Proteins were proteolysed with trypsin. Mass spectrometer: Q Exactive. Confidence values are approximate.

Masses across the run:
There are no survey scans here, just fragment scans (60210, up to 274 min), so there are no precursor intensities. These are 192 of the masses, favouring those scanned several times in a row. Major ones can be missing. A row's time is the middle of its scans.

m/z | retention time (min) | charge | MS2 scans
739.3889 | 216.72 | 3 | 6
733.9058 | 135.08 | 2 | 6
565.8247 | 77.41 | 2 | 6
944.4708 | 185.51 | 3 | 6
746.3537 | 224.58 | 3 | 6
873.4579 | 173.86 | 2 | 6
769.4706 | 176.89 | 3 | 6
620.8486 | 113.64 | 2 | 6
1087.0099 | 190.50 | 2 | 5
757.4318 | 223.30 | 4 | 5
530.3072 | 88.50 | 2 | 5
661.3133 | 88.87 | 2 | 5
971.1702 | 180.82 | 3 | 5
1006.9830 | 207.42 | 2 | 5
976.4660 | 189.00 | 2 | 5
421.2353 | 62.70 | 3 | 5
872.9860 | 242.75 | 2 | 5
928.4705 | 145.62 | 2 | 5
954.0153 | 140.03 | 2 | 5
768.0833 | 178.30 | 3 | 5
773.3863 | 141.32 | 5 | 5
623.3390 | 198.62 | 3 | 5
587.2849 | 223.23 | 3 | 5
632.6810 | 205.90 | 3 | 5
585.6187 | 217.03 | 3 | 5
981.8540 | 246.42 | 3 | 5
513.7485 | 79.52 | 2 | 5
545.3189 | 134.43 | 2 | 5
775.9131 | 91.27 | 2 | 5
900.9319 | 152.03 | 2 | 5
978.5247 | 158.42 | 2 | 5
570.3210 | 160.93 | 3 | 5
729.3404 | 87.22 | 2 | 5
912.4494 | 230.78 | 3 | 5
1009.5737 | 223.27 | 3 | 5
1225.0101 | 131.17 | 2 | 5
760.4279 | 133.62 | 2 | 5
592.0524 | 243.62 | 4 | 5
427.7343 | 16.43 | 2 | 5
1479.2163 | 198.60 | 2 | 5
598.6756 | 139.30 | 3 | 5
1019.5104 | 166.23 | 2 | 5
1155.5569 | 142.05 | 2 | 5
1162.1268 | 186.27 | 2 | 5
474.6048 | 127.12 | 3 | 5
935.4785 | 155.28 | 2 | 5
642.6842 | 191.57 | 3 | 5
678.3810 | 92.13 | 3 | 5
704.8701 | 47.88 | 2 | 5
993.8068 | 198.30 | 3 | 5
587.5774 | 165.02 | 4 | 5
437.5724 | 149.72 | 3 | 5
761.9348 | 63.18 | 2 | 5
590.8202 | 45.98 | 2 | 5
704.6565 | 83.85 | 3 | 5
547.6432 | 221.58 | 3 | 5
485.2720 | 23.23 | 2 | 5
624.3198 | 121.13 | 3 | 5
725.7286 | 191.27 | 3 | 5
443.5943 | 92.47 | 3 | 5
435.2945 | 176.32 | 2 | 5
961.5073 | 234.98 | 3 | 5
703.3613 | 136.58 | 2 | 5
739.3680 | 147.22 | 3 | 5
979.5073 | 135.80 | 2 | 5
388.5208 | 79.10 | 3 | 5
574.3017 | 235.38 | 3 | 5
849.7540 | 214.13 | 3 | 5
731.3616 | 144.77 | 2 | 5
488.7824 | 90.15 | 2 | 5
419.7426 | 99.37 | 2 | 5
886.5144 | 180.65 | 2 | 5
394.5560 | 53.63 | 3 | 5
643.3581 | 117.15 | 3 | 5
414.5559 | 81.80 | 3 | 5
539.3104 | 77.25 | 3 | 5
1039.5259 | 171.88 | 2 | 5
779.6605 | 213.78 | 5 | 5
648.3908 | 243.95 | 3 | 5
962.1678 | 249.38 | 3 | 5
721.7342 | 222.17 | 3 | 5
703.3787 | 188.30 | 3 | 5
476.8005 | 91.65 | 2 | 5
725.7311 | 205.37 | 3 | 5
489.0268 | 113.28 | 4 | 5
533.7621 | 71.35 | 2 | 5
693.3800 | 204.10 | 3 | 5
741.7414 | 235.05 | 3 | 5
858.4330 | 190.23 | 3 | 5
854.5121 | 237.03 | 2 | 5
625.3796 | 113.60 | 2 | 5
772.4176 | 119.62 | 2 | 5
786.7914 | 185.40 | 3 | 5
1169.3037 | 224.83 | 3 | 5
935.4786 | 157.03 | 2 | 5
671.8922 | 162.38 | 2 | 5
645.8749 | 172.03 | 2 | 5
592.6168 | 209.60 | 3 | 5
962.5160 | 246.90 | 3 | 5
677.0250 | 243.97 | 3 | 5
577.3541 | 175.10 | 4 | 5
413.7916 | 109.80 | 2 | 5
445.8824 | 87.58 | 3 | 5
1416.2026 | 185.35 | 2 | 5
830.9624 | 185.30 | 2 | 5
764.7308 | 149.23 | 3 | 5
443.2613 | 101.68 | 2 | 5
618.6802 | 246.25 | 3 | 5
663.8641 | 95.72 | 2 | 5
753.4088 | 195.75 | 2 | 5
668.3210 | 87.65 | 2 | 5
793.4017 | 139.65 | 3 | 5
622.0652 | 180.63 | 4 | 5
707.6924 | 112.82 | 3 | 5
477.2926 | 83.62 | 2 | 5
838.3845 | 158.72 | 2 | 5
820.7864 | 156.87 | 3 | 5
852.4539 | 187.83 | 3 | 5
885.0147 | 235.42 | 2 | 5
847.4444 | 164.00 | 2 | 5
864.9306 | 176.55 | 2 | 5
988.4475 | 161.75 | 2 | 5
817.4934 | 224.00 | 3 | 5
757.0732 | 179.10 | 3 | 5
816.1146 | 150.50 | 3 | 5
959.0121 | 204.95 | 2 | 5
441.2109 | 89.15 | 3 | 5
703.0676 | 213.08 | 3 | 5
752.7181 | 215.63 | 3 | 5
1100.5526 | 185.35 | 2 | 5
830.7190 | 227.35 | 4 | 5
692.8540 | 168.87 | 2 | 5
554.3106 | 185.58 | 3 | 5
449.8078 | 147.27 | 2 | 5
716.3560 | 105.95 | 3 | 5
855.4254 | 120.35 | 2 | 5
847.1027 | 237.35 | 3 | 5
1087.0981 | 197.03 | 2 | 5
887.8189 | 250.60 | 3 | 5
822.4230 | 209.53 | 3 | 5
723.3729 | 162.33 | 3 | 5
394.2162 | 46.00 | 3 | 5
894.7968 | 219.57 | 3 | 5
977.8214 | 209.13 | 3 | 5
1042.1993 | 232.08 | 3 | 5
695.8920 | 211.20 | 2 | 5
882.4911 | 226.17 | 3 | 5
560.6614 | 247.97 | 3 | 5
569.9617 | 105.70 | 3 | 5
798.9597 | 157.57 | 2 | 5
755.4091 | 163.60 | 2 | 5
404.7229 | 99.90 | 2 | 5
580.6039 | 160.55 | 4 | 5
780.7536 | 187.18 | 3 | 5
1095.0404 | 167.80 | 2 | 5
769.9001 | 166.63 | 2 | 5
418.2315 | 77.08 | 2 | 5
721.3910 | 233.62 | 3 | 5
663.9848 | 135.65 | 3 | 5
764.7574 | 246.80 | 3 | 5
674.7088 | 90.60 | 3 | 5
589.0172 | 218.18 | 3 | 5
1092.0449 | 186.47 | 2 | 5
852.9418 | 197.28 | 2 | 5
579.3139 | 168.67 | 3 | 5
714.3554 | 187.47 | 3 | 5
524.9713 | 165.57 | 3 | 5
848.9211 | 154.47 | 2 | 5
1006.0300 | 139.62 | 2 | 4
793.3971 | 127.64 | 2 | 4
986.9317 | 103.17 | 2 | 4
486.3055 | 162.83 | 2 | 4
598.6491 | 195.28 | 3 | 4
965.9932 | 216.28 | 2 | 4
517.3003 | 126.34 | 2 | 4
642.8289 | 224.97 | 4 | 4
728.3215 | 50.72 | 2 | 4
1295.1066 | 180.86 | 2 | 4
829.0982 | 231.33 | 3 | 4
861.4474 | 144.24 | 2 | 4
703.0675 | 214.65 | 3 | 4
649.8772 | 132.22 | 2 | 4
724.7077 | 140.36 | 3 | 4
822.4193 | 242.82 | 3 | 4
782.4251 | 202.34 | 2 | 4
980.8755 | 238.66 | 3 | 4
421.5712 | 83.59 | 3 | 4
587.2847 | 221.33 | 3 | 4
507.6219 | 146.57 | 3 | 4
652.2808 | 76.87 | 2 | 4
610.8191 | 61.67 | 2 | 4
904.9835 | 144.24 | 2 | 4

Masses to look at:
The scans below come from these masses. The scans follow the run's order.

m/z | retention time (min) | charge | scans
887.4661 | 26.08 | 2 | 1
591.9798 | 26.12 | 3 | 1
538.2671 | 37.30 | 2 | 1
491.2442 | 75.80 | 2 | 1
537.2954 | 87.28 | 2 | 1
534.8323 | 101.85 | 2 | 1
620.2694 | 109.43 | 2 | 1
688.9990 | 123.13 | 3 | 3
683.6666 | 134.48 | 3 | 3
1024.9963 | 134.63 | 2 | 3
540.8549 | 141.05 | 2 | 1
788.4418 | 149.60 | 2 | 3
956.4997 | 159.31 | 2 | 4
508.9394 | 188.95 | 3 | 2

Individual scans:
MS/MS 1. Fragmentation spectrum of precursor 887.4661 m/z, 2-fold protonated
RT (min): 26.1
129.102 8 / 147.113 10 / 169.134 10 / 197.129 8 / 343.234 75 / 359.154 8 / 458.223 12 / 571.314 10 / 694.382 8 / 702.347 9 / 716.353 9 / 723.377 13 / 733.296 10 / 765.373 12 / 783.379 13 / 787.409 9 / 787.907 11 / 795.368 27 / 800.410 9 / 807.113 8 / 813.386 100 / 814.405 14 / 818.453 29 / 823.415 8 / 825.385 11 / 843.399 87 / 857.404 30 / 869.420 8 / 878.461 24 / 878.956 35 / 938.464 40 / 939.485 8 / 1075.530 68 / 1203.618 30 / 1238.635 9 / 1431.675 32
Peaks accounted for: 147.113 y1 +K; 343.234 y3 +PV; 723.377 y7; 938.464 y9 +SQ; 1075.530 y10 +H; 1203.618 y11 +K; 694.382 y13++ +AI; 787.409 y15++ +GE; 458.223 b5; 571.314 b6 +I; 1431.675 b14; 716.353 b14++; 814.405 b16++ +PV; 129.102 y1-H2O; 818.453 b8-H2O; 878.461 precursor-H2O++; 878.956 precursor-NH3++; 169.134 internal PV-CO; 197.129 internal PV; 359.154 internal TGEA; 787.907 y15++ isotope
Hits:
1. VTGEAIKHSQGEGHPVK (confidence 99%)

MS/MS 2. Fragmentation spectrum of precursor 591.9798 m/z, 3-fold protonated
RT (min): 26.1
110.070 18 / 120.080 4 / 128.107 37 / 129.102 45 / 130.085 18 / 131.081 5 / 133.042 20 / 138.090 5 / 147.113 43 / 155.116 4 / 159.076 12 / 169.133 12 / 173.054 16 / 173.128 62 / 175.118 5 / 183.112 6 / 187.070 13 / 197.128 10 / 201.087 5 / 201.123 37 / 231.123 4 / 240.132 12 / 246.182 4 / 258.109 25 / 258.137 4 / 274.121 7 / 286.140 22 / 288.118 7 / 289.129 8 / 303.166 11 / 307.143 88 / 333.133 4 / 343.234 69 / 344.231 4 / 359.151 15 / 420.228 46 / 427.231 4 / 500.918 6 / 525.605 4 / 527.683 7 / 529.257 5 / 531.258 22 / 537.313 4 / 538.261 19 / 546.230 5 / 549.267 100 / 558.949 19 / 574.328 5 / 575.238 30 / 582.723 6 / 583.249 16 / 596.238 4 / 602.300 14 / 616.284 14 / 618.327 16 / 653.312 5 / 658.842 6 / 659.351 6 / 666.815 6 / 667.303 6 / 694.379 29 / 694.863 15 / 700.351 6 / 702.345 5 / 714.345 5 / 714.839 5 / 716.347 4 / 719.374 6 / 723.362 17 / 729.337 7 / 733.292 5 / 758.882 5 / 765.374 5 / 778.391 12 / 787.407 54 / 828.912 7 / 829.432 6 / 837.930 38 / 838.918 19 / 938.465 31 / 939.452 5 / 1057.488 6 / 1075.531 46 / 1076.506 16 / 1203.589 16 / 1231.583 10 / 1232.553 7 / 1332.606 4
The same neutral mass as scan 1, in a different charge state and at about the same time. The peaks in common include scan 1's b14++, y1, y3, y9, y10, y13++ and y15++.
Peaks accounted for: 147.113 y1 +K; 246.182 y2 +V; 343.234 y3 +P; 537.313 y5 +GH; 938.465 y9; 1075.531 y10 +H; 538.261 y10++; 694.379 y13++ +AIK; 758.882 y14++ +E; 787.407 y15++ +G; 837.930 y16++ +T; 201.123 b2 +VT; 716.347 b14++; 129.102 y1-H2O; 130.085 y1-NH3; 529.257 y10-H2O++; 778.391 y15-H2O++; 828.912 y16-H2O++; 829.432 y16-NH3++; 183.112 b2-H2O; 240.132 b3-H2O; 173.128 a2; 258.109 internal GEA; 288.118 internal TGE; 110.070 imm H
Hits:
1. VTGEAIKHSQGEGHPVK (confidence 99%)

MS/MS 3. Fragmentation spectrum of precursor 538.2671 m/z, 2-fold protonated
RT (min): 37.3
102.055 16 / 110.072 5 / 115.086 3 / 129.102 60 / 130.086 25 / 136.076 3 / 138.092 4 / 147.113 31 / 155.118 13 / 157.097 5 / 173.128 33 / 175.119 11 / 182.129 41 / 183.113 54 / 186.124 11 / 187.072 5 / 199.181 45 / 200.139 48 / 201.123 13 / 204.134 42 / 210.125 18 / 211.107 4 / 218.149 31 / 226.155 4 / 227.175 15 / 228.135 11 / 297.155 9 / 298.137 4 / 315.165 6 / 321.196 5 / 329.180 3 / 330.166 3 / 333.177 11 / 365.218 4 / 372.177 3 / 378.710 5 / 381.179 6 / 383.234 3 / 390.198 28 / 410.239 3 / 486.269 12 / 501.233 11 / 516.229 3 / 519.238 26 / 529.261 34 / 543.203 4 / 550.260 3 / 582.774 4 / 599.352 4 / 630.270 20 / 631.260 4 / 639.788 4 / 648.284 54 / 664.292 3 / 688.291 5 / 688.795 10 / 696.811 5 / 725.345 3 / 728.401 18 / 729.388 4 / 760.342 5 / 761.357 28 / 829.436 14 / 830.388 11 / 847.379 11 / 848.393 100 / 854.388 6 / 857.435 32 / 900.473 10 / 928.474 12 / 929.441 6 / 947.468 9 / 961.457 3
Peaks accounted for: 147.113 y1 +K; 204.134 y2 +G; 333.177 y3 +E; 390.198 y4 +G; 519.238 y5 +E; 648.284 y6 +E; 848.393 y8 +SI; 947.468 y9 +V; 228.135 b2 +QV; 315.165 b3 +S; 129.102 y1-H2O; 130.086 y1-NH3; 186.124 y2-H2O; 501.233 y5-H2O; 630.270 y6-H2O; 631.260 y6-NH3; 830.388 y8-H2O; 210.125 b2-H2O; 211.107 b2-NH3; 297.155 b3-H2O; 298.137 b3-NH3; 410.239 b4-H2O; 725.345 b7-H2O; 854.388 b8-H2O; 200.139 a2; 529.261 precursor-H2O++; 173.128 internal SI-CO; 183.113 internal SI-H2O; 187.072 internal EG; 201.123 internal SI; 330.166 internal SIE; 372.177 internal IEE; 102.055 imm E
Hits:
1. QVSIEEGEGK (confidence 99%)

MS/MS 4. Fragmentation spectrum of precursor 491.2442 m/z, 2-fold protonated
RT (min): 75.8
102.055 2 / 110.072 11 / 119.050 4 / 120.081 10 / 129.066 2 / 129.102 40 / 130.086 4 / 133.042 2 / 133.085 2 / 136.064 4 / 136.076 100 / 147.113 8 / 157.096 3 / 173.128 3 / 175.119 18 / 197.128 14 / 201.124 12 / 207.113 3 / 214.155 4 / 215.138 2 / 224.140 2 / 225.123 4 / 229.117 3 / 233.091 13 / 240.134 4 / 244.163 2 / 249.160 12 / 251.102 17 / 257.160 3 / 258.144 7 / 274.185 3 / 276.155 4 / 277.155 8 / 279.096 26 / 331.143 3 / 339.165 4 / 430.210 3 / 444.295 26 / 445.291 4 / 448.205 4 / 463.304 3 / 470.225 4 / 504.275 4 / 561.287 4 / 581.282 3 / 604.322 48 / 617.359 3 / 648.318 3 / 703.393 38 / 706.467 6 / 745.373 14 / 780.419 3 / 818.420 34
Peaks accounted for: 175.119 y1 +R; 274.185 y2 +V; 444.295 y4 +GI; 604.322 y5 +C[Carbamidomethyl]; 703.393 y6 +V; 818.420 y7 +D; 279.096 b2 +YD; 257.160 y2-NH3; 251.102 a2; 331.143 internal C[Carbamidomethyl]GI; 430.210 internal VC[Carbamidomethyl]GI; 133.042 imm C(cam); 136.076 imm Y
Hits:
1. YDVC[Carbamidomethyl]GIVR (confidence 99%)

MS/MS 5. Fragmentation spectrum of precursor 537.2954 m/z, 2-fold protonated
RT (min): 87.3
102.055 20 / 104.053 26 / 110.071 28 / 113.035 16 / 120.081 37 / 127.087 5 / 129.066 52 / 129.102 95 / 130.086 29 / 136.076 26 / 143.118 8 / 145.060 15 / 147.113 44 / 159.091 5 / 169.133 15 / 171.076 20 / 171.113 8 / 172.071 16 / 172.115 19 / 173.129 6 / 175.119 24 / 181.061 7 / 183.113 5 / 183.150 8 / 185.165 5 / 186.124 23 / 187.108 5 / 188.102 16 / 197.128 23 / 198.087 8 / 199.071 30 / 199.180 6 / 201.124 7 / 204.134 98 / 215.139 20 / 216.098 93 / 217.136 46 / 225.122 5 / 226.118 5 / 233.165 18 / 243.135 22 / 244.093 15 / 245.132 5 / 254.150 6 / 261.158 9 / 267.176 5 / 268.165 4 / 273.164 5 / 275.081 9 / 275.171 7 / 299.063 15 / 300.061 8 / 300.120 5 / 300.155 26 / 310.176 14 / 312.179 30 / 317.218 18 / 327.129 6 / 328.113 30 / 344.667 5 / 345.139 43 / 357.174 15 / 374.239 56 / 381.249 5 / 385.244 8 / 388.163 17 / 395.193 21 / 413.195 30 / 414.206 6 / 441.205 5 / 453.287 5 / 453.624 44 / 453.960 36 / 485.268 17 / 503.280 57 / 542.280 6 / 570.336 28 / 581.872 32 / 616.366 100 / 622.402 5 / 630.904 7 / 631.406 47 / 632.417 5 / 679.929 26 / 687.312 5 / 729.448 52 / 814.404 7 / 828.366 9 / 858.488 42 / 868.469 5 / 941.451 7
Peaks accounted for: 147.113 y1 +K; 204.134 y2 +G; 317.218 y3 +I; 374.239 y4 +G; 503.280 y5 +E; 616.366 y6 +L; 729.448 y7 +L; 858.488 y8 +E; 216.098 b2 +TN; 345.139 b3 +E; 129.102 y1-H2O; 130.086 y1-NH3; 186.124 y2-H2O; 187.108 y2-NH3; 485.268 y5-H2O; 198.087 b2-H2O; 199.071 b2-NH3; 327.129 b3-H2O; 328.113 b3-NH3; 188.102 a2; 300.155 internal LEG; 357.174 internal NEL; 102.055 imm E
Hits:
1. TNELLEGIGK (confidence 99%)

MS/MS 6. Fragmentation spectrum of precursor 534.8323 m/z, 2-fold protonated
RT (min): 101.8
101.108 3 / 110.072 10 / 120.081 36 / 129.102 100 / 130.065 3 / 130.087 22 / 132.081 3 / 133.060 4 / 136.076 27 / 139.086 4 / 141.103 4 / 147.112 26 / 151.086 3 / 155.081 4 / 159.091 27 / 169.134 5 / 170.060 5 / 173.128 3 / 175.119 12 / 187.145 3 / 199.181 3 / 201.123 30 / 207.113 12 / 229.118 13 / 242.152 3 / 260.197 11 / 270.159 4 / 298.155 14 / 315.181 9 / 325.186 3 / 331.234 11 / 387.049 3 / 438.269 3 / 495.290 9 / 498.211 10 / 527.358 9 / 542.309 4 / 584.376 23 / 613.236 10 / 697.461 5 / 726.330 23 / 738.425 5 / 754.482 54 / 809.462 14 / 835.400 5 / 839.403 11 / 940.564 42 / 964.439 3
Peaks accounted for: 147.112 y1 +K; 260.197 y2 +L; 331.234 y3 +A; 527.358 y5 +PV; 584.376 y6 +G; 697.461 y7 +L; 754.482 y8 +G; 940.564 y9 +W; 315.181 b2 +KW; 542.309 b5 +GLG; 738.425 b7 +PV; 809.462 b8 +A; 129.102 y1-H2O; 130.087 y1-NH3; 298.155 b2-NH3; 101.108 a1; 155.081 internal GP; 325.186 internal GLGP; 159.091 imm W
Hits:
1. KWGLGPVALK (confidence 99%)

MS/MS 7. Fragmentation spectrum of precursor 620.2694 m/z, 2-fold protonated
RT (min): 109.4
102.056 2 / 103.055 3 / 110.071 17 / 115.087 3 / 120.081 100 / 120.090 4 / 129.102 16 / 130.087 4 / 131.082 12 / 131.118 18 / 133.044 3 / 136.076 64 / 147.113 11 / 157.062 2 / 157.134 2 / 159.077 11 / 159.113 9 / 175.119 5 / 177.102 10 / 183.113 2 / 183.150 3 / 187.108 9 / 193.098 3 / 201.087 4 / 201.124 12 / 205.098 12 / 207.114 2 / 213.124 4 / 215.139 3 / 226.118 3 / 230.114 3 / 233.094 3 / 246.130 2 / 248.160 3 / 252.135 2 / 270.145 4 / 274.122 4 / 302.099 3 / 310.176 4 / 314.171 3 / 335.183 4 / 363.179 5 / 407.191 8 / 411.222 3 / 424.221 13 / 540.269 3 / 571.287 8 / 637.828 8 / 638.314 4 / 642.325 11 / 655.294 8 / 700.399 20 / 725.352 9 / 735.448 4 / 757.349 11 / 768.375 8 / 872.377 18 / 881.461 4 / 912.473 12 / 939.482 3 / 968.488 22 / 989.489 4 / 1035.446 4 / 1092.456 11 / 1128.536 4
Peaks accounted for: 147.113 y1 +K; 310.176 y2 +Y; 424.221 y3 +N; 571.287 y4 +F; 642.325 y5 +A; 757.349 y6 +D; 872.377 y7 +D; 1035.446 y8 +Y; 1092.456 y9 +G; 205.098 b2 +FG; 129.102 y1-H2O; 130.087 y1-NH3; 407.191 y3-NH3; 177.102 a2; 302.099 internal DDA; 120.081 imm F; 136.076 imm Y
Hits:
1. FGYDDAFNYK (confidence 99%)

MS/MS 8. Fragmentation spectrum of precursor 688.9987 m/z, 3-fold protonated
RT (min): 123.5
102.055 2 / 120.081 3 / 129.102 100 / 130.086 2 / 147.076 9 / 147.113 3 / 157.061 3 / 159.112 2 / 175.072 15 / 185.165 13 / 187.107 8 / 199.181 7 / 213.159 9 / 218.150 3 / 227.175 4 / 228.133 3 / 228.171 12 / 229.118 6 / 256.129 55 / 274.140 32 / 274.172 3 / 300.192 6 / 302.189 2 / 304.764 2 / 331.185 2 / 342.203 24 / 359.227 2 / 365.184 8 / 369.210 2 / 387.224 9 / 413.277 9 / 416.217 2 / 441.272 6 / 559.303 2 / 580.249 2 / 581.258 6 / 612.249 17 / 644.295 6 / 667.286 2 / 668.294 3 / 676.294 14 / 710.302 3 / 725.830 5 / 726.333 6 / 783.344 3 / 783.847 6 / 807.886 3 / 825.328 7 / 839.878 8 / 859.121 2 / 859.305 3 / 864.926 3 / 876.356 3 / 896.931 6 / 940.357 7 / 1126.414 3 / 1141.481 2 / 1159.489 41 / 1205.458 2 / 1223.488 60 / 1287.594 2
Peaks accounted for: 147.113 y1 +K; 218.150 y2 +A; 365.184 y3 +M[Oxidation]; 581.258 y5 +TD; 710.302 y6 +E; 825.328 y7 +D; 940.357 y8 +D; 1223.488 y10 +PW; 612.249 y10++; 676.294 y11++ +K; 725.830 y12++ +V; 783.344 y13++ +D; 839.878 y14++ +L; 175.072 b2 +SS; 274.140 b3 +V; 387.224 b4 +L; 129.102 y1-H2O; 130.086 y1-NH3; 876.356 y8-CH4SO; 1159.489 y10-CH4SO; 580.249 y10-CH4SO++; 644.295 y11-CH4SO++; 667.286 y11-H2O++; 807.886 y14-CH4SO++; 157.061 b2-H2O; 256.129 b3-H2O; 369.210 b4-H2O; 147.076 a2; 359.227 a4; 159.112 internal SV-CO; 185.165 internal VL-CO; 187.107 internal SV; 199.181 internal LL-CO; 213.159 internal VL; 227.175 internal LL; 228.171 internal VK; 229.118 internal LD; 300.192 internal SVL; 342.203 internal LLD; 413.277 internal SVLL; 441.272 internal VLLD; 102.055 imm E; 726.333 y12++ isotope
Hits:
1. SSVLLDVKPWDDETDM[Oxidation]AK (confidence 99%)

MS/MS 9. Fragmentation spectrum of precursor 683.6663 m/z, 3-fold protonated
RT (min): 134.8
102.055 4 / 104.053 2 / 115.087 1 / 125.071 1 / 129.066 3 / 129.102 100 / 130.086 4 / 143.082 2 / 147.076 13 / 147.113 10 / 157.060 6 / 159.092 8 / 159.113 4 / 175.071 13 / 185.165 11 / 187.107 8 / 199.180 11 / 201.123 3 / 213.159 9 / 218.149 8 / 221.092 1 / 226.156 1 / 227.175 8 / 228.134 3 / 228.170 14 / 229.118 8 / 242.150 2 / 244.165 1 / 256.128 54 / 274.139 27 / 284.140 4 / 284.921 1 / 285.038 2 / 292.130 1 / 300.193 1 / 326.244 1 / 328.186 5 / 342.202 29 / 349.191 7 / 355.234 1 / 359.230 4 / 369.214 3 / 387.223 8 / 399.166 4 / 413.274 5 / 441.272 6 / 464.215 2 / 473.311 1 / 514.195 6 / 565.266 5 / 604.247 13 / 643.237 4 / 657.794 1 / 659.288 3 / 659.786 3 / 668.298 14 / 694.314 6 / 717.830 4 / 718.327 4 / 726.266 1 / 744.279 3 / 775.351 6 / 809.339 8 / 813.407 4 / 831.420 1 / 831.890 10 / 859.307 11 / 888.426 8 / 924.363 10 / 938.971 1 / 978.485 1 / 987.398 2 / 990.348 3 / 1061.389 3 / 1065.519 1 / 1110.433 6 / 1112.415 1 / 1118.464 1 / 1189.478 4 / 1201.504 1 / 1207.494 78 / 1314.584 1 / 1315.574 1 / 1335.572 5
Relative to scan 8, this peptide measures about 16.00 Da lighter. Shared peaks include that scan's b2, b3, b4, y1 and y2. Shifted by that mass: that scan's y3 to 349.191, y5 to 565.266, y6 to 694.314, y7 to 809.339, y8 to 924.363.
Peaks accounted for: 147.113 y1 +K; 218.149 y2 +A; 349.191 y3 +M; 464.215 y4 +D; 565.266 y5 +T; 694.314 y6 +E; 809.339 y7 +D; 924.363 y8 +D; 1110.433 y9 +W; 1207.494 y10 +P; 604.247 y10++; 1335.572 y11 +K; 668.298 y11++; 717.830 y12++ +V; 775.351 y13++ +D; 831.890 y14++ +L; 888.426 y15++ +L; 175.071 b2 +SS; 274.139 b3 +V; 387.223 b4 +L; 129.102 y1-H2O; 130.086 y1-NH3; 201.123 y2-NH3; 1189.478 y10-H2O; 659.288 y11-H2O++; 659.786 y11-NH3++; 157.060 b2-H2O; 256.128 b3-H2O; 369.214 b4-H2O; 147.076 a2; 359.230 a4; 159.113 internal SV-CO; 185.165 internal VL-CO; 187.107 internal SV; 199.180 internal LL-CO; 213.159 internal VL; 226.156 internal KP; 227.175 internal LL; 228.170 internal VK; 229.118 internal LD; 284.140 internal PW; 300.193 internal SVL; 326.244 internal VLL; 328.186 internal LDV; 342.202 internal LLD; 399.166 internal PWD; 413.274 internal SVLL; 441.272 internal VLLD; 514.195 internal PWDD; 643.237 internal PWDDE; 744.279 internal PWDDET; 102.055 imm E; 104.053 imm M; 159.092 imm W; 718.327 y12++ isotope
Hits:
1. SSVLLDVKPWDDETDMAK (confidence 99%)

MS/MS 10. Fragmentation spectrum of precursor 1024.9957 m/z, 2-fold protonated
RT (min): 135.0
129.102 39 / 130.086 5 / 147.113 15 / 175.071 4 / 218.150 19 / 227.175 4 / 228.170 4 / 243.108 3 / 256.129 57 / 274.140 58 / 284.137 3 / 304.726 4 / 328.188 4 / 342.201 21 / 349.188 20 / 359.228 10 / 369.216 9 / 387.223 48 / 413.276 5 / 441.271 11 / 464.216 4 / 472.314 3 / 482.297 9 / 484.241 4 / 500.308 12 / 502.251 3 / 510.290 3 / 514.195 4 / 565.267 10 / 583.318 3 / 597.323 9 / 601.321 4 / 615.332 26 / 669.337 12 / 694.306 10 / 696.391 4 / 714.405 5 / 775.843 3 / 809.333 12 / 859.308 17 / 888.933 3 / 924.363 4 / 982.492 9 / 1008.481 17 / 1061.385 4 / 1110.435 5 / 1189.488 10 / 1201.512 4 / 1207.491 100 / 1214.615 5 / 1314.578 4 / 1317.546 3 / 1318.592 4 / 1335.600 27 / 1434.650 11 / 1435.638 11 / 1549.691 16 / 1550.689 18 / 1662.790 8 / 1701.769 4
The same neutral mass as scan 9, in a different charge state and at about the same time. Recurring here: scan 9's y4, y5, y6, y7, y8, y9, y10 and y11.
Peaks accounted for: 147.113 y1 +K; 218.150 y2 +A; 349.188 y3 +M; 464.216 y4 +D; 565.267 y5 +T; 694.306 y6 +E; 809.333 y7 +D; 924.363 y8 +D; 1110.435 y9 +W; 1207.491 y10 +P; 1335.600 y11 +K; 1434.650 y12 +V; 1549.691 y13 +D; 1662.790 y14 +L; 175.071 b2 +SS; 274.140 b3 +V; 387.223 b4 +L; 500.308 b5 +L; 615.332 b6 +D; 714.405 b7 +V; 129.102 y1-H2O; 130.086 y1-NH3; 1189.488 y10-H2O; 256.129 b3-H2O; 369.216 b4-H2O; 482.297 b5-H2O; 597.323 b6-H2O; 696.391 b7-H2O; 669.337 b12-H2O++; 359.228 a4; 472.314 a5; 227.175 internal LL; 228.170 internal VK; 284.137 internal PW; 328.188 internal LDV; 342.201 internal LLD; 413.276 internal SVLL; 441.271 internal VLLD; 514.195 internal PWDD; 1550.689 y13 isotope
Hits:
1. SSVLLDVKPWDDETDMAK (confidence 99%)

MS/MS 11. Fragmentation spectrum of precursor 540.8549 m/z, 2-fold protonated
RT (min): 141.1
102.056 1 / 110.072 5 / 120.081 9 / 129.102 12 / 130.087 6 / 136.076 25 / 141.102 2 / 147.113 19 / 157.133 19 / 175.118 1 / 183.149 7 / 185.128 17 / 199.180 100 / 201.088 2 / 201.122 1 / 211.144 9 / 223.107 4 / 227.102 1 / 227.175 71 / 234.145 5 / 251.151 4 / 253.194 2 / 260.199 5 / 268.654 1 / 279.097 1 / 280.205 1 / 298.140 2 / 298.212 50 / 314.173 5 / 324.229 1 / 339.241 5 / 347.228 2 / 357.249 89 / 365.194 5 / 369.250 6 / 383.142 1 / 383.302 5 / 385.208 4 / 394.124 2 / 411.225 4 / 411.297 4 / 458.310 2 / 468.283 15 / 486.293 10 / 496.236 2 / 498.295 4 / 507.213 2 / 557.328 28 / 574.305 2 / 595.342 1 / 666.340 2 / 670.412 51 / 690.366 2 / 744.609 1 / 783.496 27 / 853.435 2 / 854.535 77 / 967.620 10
Peaks accounted for: 147.113 y1 +K; 260.199 y2 +L; 357.249 y3 +P; 486.293 y4 +E; 557.328 y5 +A; 670.412 y6 +L; 783.496 y7 +I; 854.535 y8 +A; 967.620 y9 +L; 227.175 b2 +LL; 298.212 b3 +A; 411.297 b4 +I; 129.102 y1-H2O; 130.087 y1-NH3; 339.241 y3-H2O; 468.283 y4-H2O; 280.205 b3-H2O; 199.180 a2; 383.302 a4; 157.133 internal LA-CO; 183.149 internal PL-CO; 185.128 internal LA; 201.088 internal AE; 211.144 internal PL; 227.102 internal EP; 298.140 internal AEP; 314.173 internal LAE; 369.250 internal AILA; 411.225 internal LAEP; 102.056 imm E
Hits:
1. LLAILAEPLK (confidence 99%)

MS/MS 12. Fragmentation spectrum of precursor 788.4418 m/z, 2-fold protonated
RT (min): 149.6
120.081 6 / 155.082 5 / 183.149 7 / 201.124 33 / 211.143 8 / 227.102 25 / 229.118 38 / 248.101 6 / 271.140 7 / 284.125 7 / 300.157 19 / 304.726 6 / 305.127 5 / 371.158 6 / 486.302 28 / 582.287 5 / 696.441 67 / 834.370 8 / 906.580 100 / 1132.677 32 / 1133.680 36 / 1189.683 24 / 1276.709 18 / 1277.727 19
Peaks accounted for: 486.302 y4; 696.441 y6 +PL; 906.580 y8 +PL; 1132.677 y10 +PE; 1189.683 y11 +G; 1276.709 y12 +S; 229.118 b2 +DL; 300.157 b3 +A; 201.124 a2; 155.082 internal GP; 183.149 internal PL-CO; 211.143 internal PL; 227.102 internal PE; 284.125 internal GPE; 371.158 internal SGPE; 1133.680 y10 isotope
Hits:
1. DLASGPEPLPLPTLR (confidence 99%)

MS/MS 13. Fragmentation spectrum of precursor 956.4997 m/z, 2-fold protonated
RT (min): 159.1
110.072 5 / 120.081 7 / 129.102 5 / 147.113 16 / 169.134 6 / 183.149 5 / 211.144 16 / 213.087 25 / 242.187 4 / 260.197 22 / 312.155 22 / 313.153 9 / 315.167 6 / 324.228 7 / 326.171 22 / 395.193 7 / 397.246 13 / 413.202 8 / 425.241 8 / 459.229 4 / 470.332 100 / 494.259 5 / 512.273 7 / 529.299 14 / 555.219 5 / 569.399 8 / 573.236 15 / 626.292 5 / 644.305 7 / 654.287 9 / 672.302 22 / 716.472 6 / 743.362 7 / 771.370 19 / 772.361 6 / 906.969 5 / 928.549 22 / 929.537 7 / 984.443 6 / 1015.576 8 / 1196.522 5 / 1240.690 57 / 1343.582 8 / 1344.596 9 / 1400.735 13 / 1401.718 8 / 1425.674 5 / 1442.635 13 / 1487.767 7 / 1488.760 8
Peaks accounted for: no ion series assigned
Hits: no reliable match

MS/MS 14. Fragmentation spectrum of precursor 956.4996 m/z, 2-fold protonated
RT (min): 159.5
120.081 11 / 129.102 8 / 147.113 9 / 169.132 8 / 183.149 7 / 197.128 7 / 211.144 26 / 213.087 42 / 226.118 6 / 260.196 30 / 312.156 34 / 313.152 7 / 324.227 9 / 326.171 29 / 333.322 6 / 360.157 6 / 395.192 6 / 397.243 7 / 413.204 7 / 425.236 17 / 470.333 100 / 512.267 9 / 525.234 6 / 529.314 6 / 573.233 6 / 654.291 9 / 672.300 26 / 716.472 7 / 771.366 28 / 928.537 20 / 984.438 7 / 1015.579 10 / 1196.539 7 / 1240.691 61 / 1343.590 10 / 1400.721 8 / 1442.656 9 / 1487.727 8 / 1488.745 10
Peaks accounted for: no ion series assigned
Hits: unknown

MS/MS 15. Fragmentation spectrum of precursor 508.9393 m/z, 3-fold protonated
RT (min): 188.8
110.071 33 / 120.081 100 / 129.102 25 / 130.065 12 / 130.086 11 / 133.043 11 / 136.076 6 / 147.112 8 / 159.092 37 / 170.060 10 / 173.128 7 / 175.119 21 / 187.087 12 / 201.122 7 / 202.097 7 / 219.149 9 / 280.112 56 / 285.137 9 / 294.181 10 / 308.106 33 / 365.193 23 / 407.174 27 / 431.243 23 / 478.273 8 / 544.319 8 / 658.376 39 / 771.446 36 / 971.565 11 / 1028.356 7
Peaks accounted for: 147.112 y1 +K; 294.181 y2 +F; 431.243 y3 +H; 544.319 y4 +L; 658.376 y5 +N; 771.446 y6 +I; 971.565 y8 +SL; 308.106 b2 +C[Carbamidomethyl]F; 407.174 b3 +V; 129.102 y1-H2O; 130.086 y1-NH3; 133.043 a1; 280.112 a2; 173.128 internal SL-CO; 201.122 internal SL; 365.193 internal NLH; 478.273 internal INLH; 110.071 imm H; 120.081 imm F
Hits:
1. C[Carbamidomethyl]FVFSLINLHFK (confidence 99%)

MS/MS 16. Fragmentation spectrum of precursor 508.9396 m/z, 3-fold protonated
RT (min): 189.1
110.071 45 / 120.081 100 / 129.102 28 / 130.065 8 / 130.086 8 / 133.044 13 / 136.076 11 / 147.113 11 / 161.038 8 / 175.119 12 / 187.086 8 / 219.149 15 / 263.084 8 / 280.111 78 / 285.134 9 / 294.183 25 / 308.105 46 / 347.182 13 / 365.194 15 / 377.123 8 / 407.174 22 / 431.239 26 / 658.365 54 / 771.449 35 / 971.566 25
The same precursor as scan 15 and at about the same time. Recurring here: that scan's b2, b3, y1, y2, y3, y5, y6 and y8.
Peaks accounted for: 147.113 y1 +K; 294.183 y2 +F; 431.239 y3 +H; 658.365 y5 +NL; 771.449 y6 +I; 971.566 y8 +SL; 308.105 b2 +C[Carbamidomethyl]F; 407.174 b3 +V; 129.102 y1-H2O; 130.086 y1-NH3; 133.044 a1; 280.111 a2; 285.134 internal HF; 365.194 internal NLH; 110.071 imm H; 120.081 imm F
Hits:
1. C[Carbamidomethyl]FVFSLINLHFK (confidence 99%)

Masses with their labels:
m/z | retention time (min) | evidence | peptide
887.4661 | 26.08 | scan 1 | VTGEAIKHSQGEGHPVK
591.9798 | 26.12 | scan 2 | VTGEAIKHSQGEGHPVK
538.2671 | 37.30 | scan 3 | QVSIEEGEGK
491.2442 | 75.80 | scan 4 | YDVC[Carbamidomethyl]GIVR
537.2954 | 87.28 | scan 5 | TNELLEGIGK
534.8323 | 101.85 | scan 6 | KWGLGPVALK
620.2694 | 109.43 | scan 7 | FGYDDAFNYK
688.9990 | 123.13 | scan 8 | SSVLLDVKPWDDETDM[Oxidation]AK
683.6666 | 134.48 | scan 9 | SSVLLDVKPWDDETDMAK
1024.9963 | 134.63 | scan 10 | SSVLLDVKPWDDETDMAK
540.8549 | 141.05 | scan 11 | LLAILAEPLK
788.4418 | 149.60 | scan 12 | DLASGPEPLPLPTLR
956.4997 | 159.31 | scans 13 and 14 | unknown
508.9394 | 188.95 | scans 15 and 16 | C[Carbamidomethyl]FVFSLINLHFK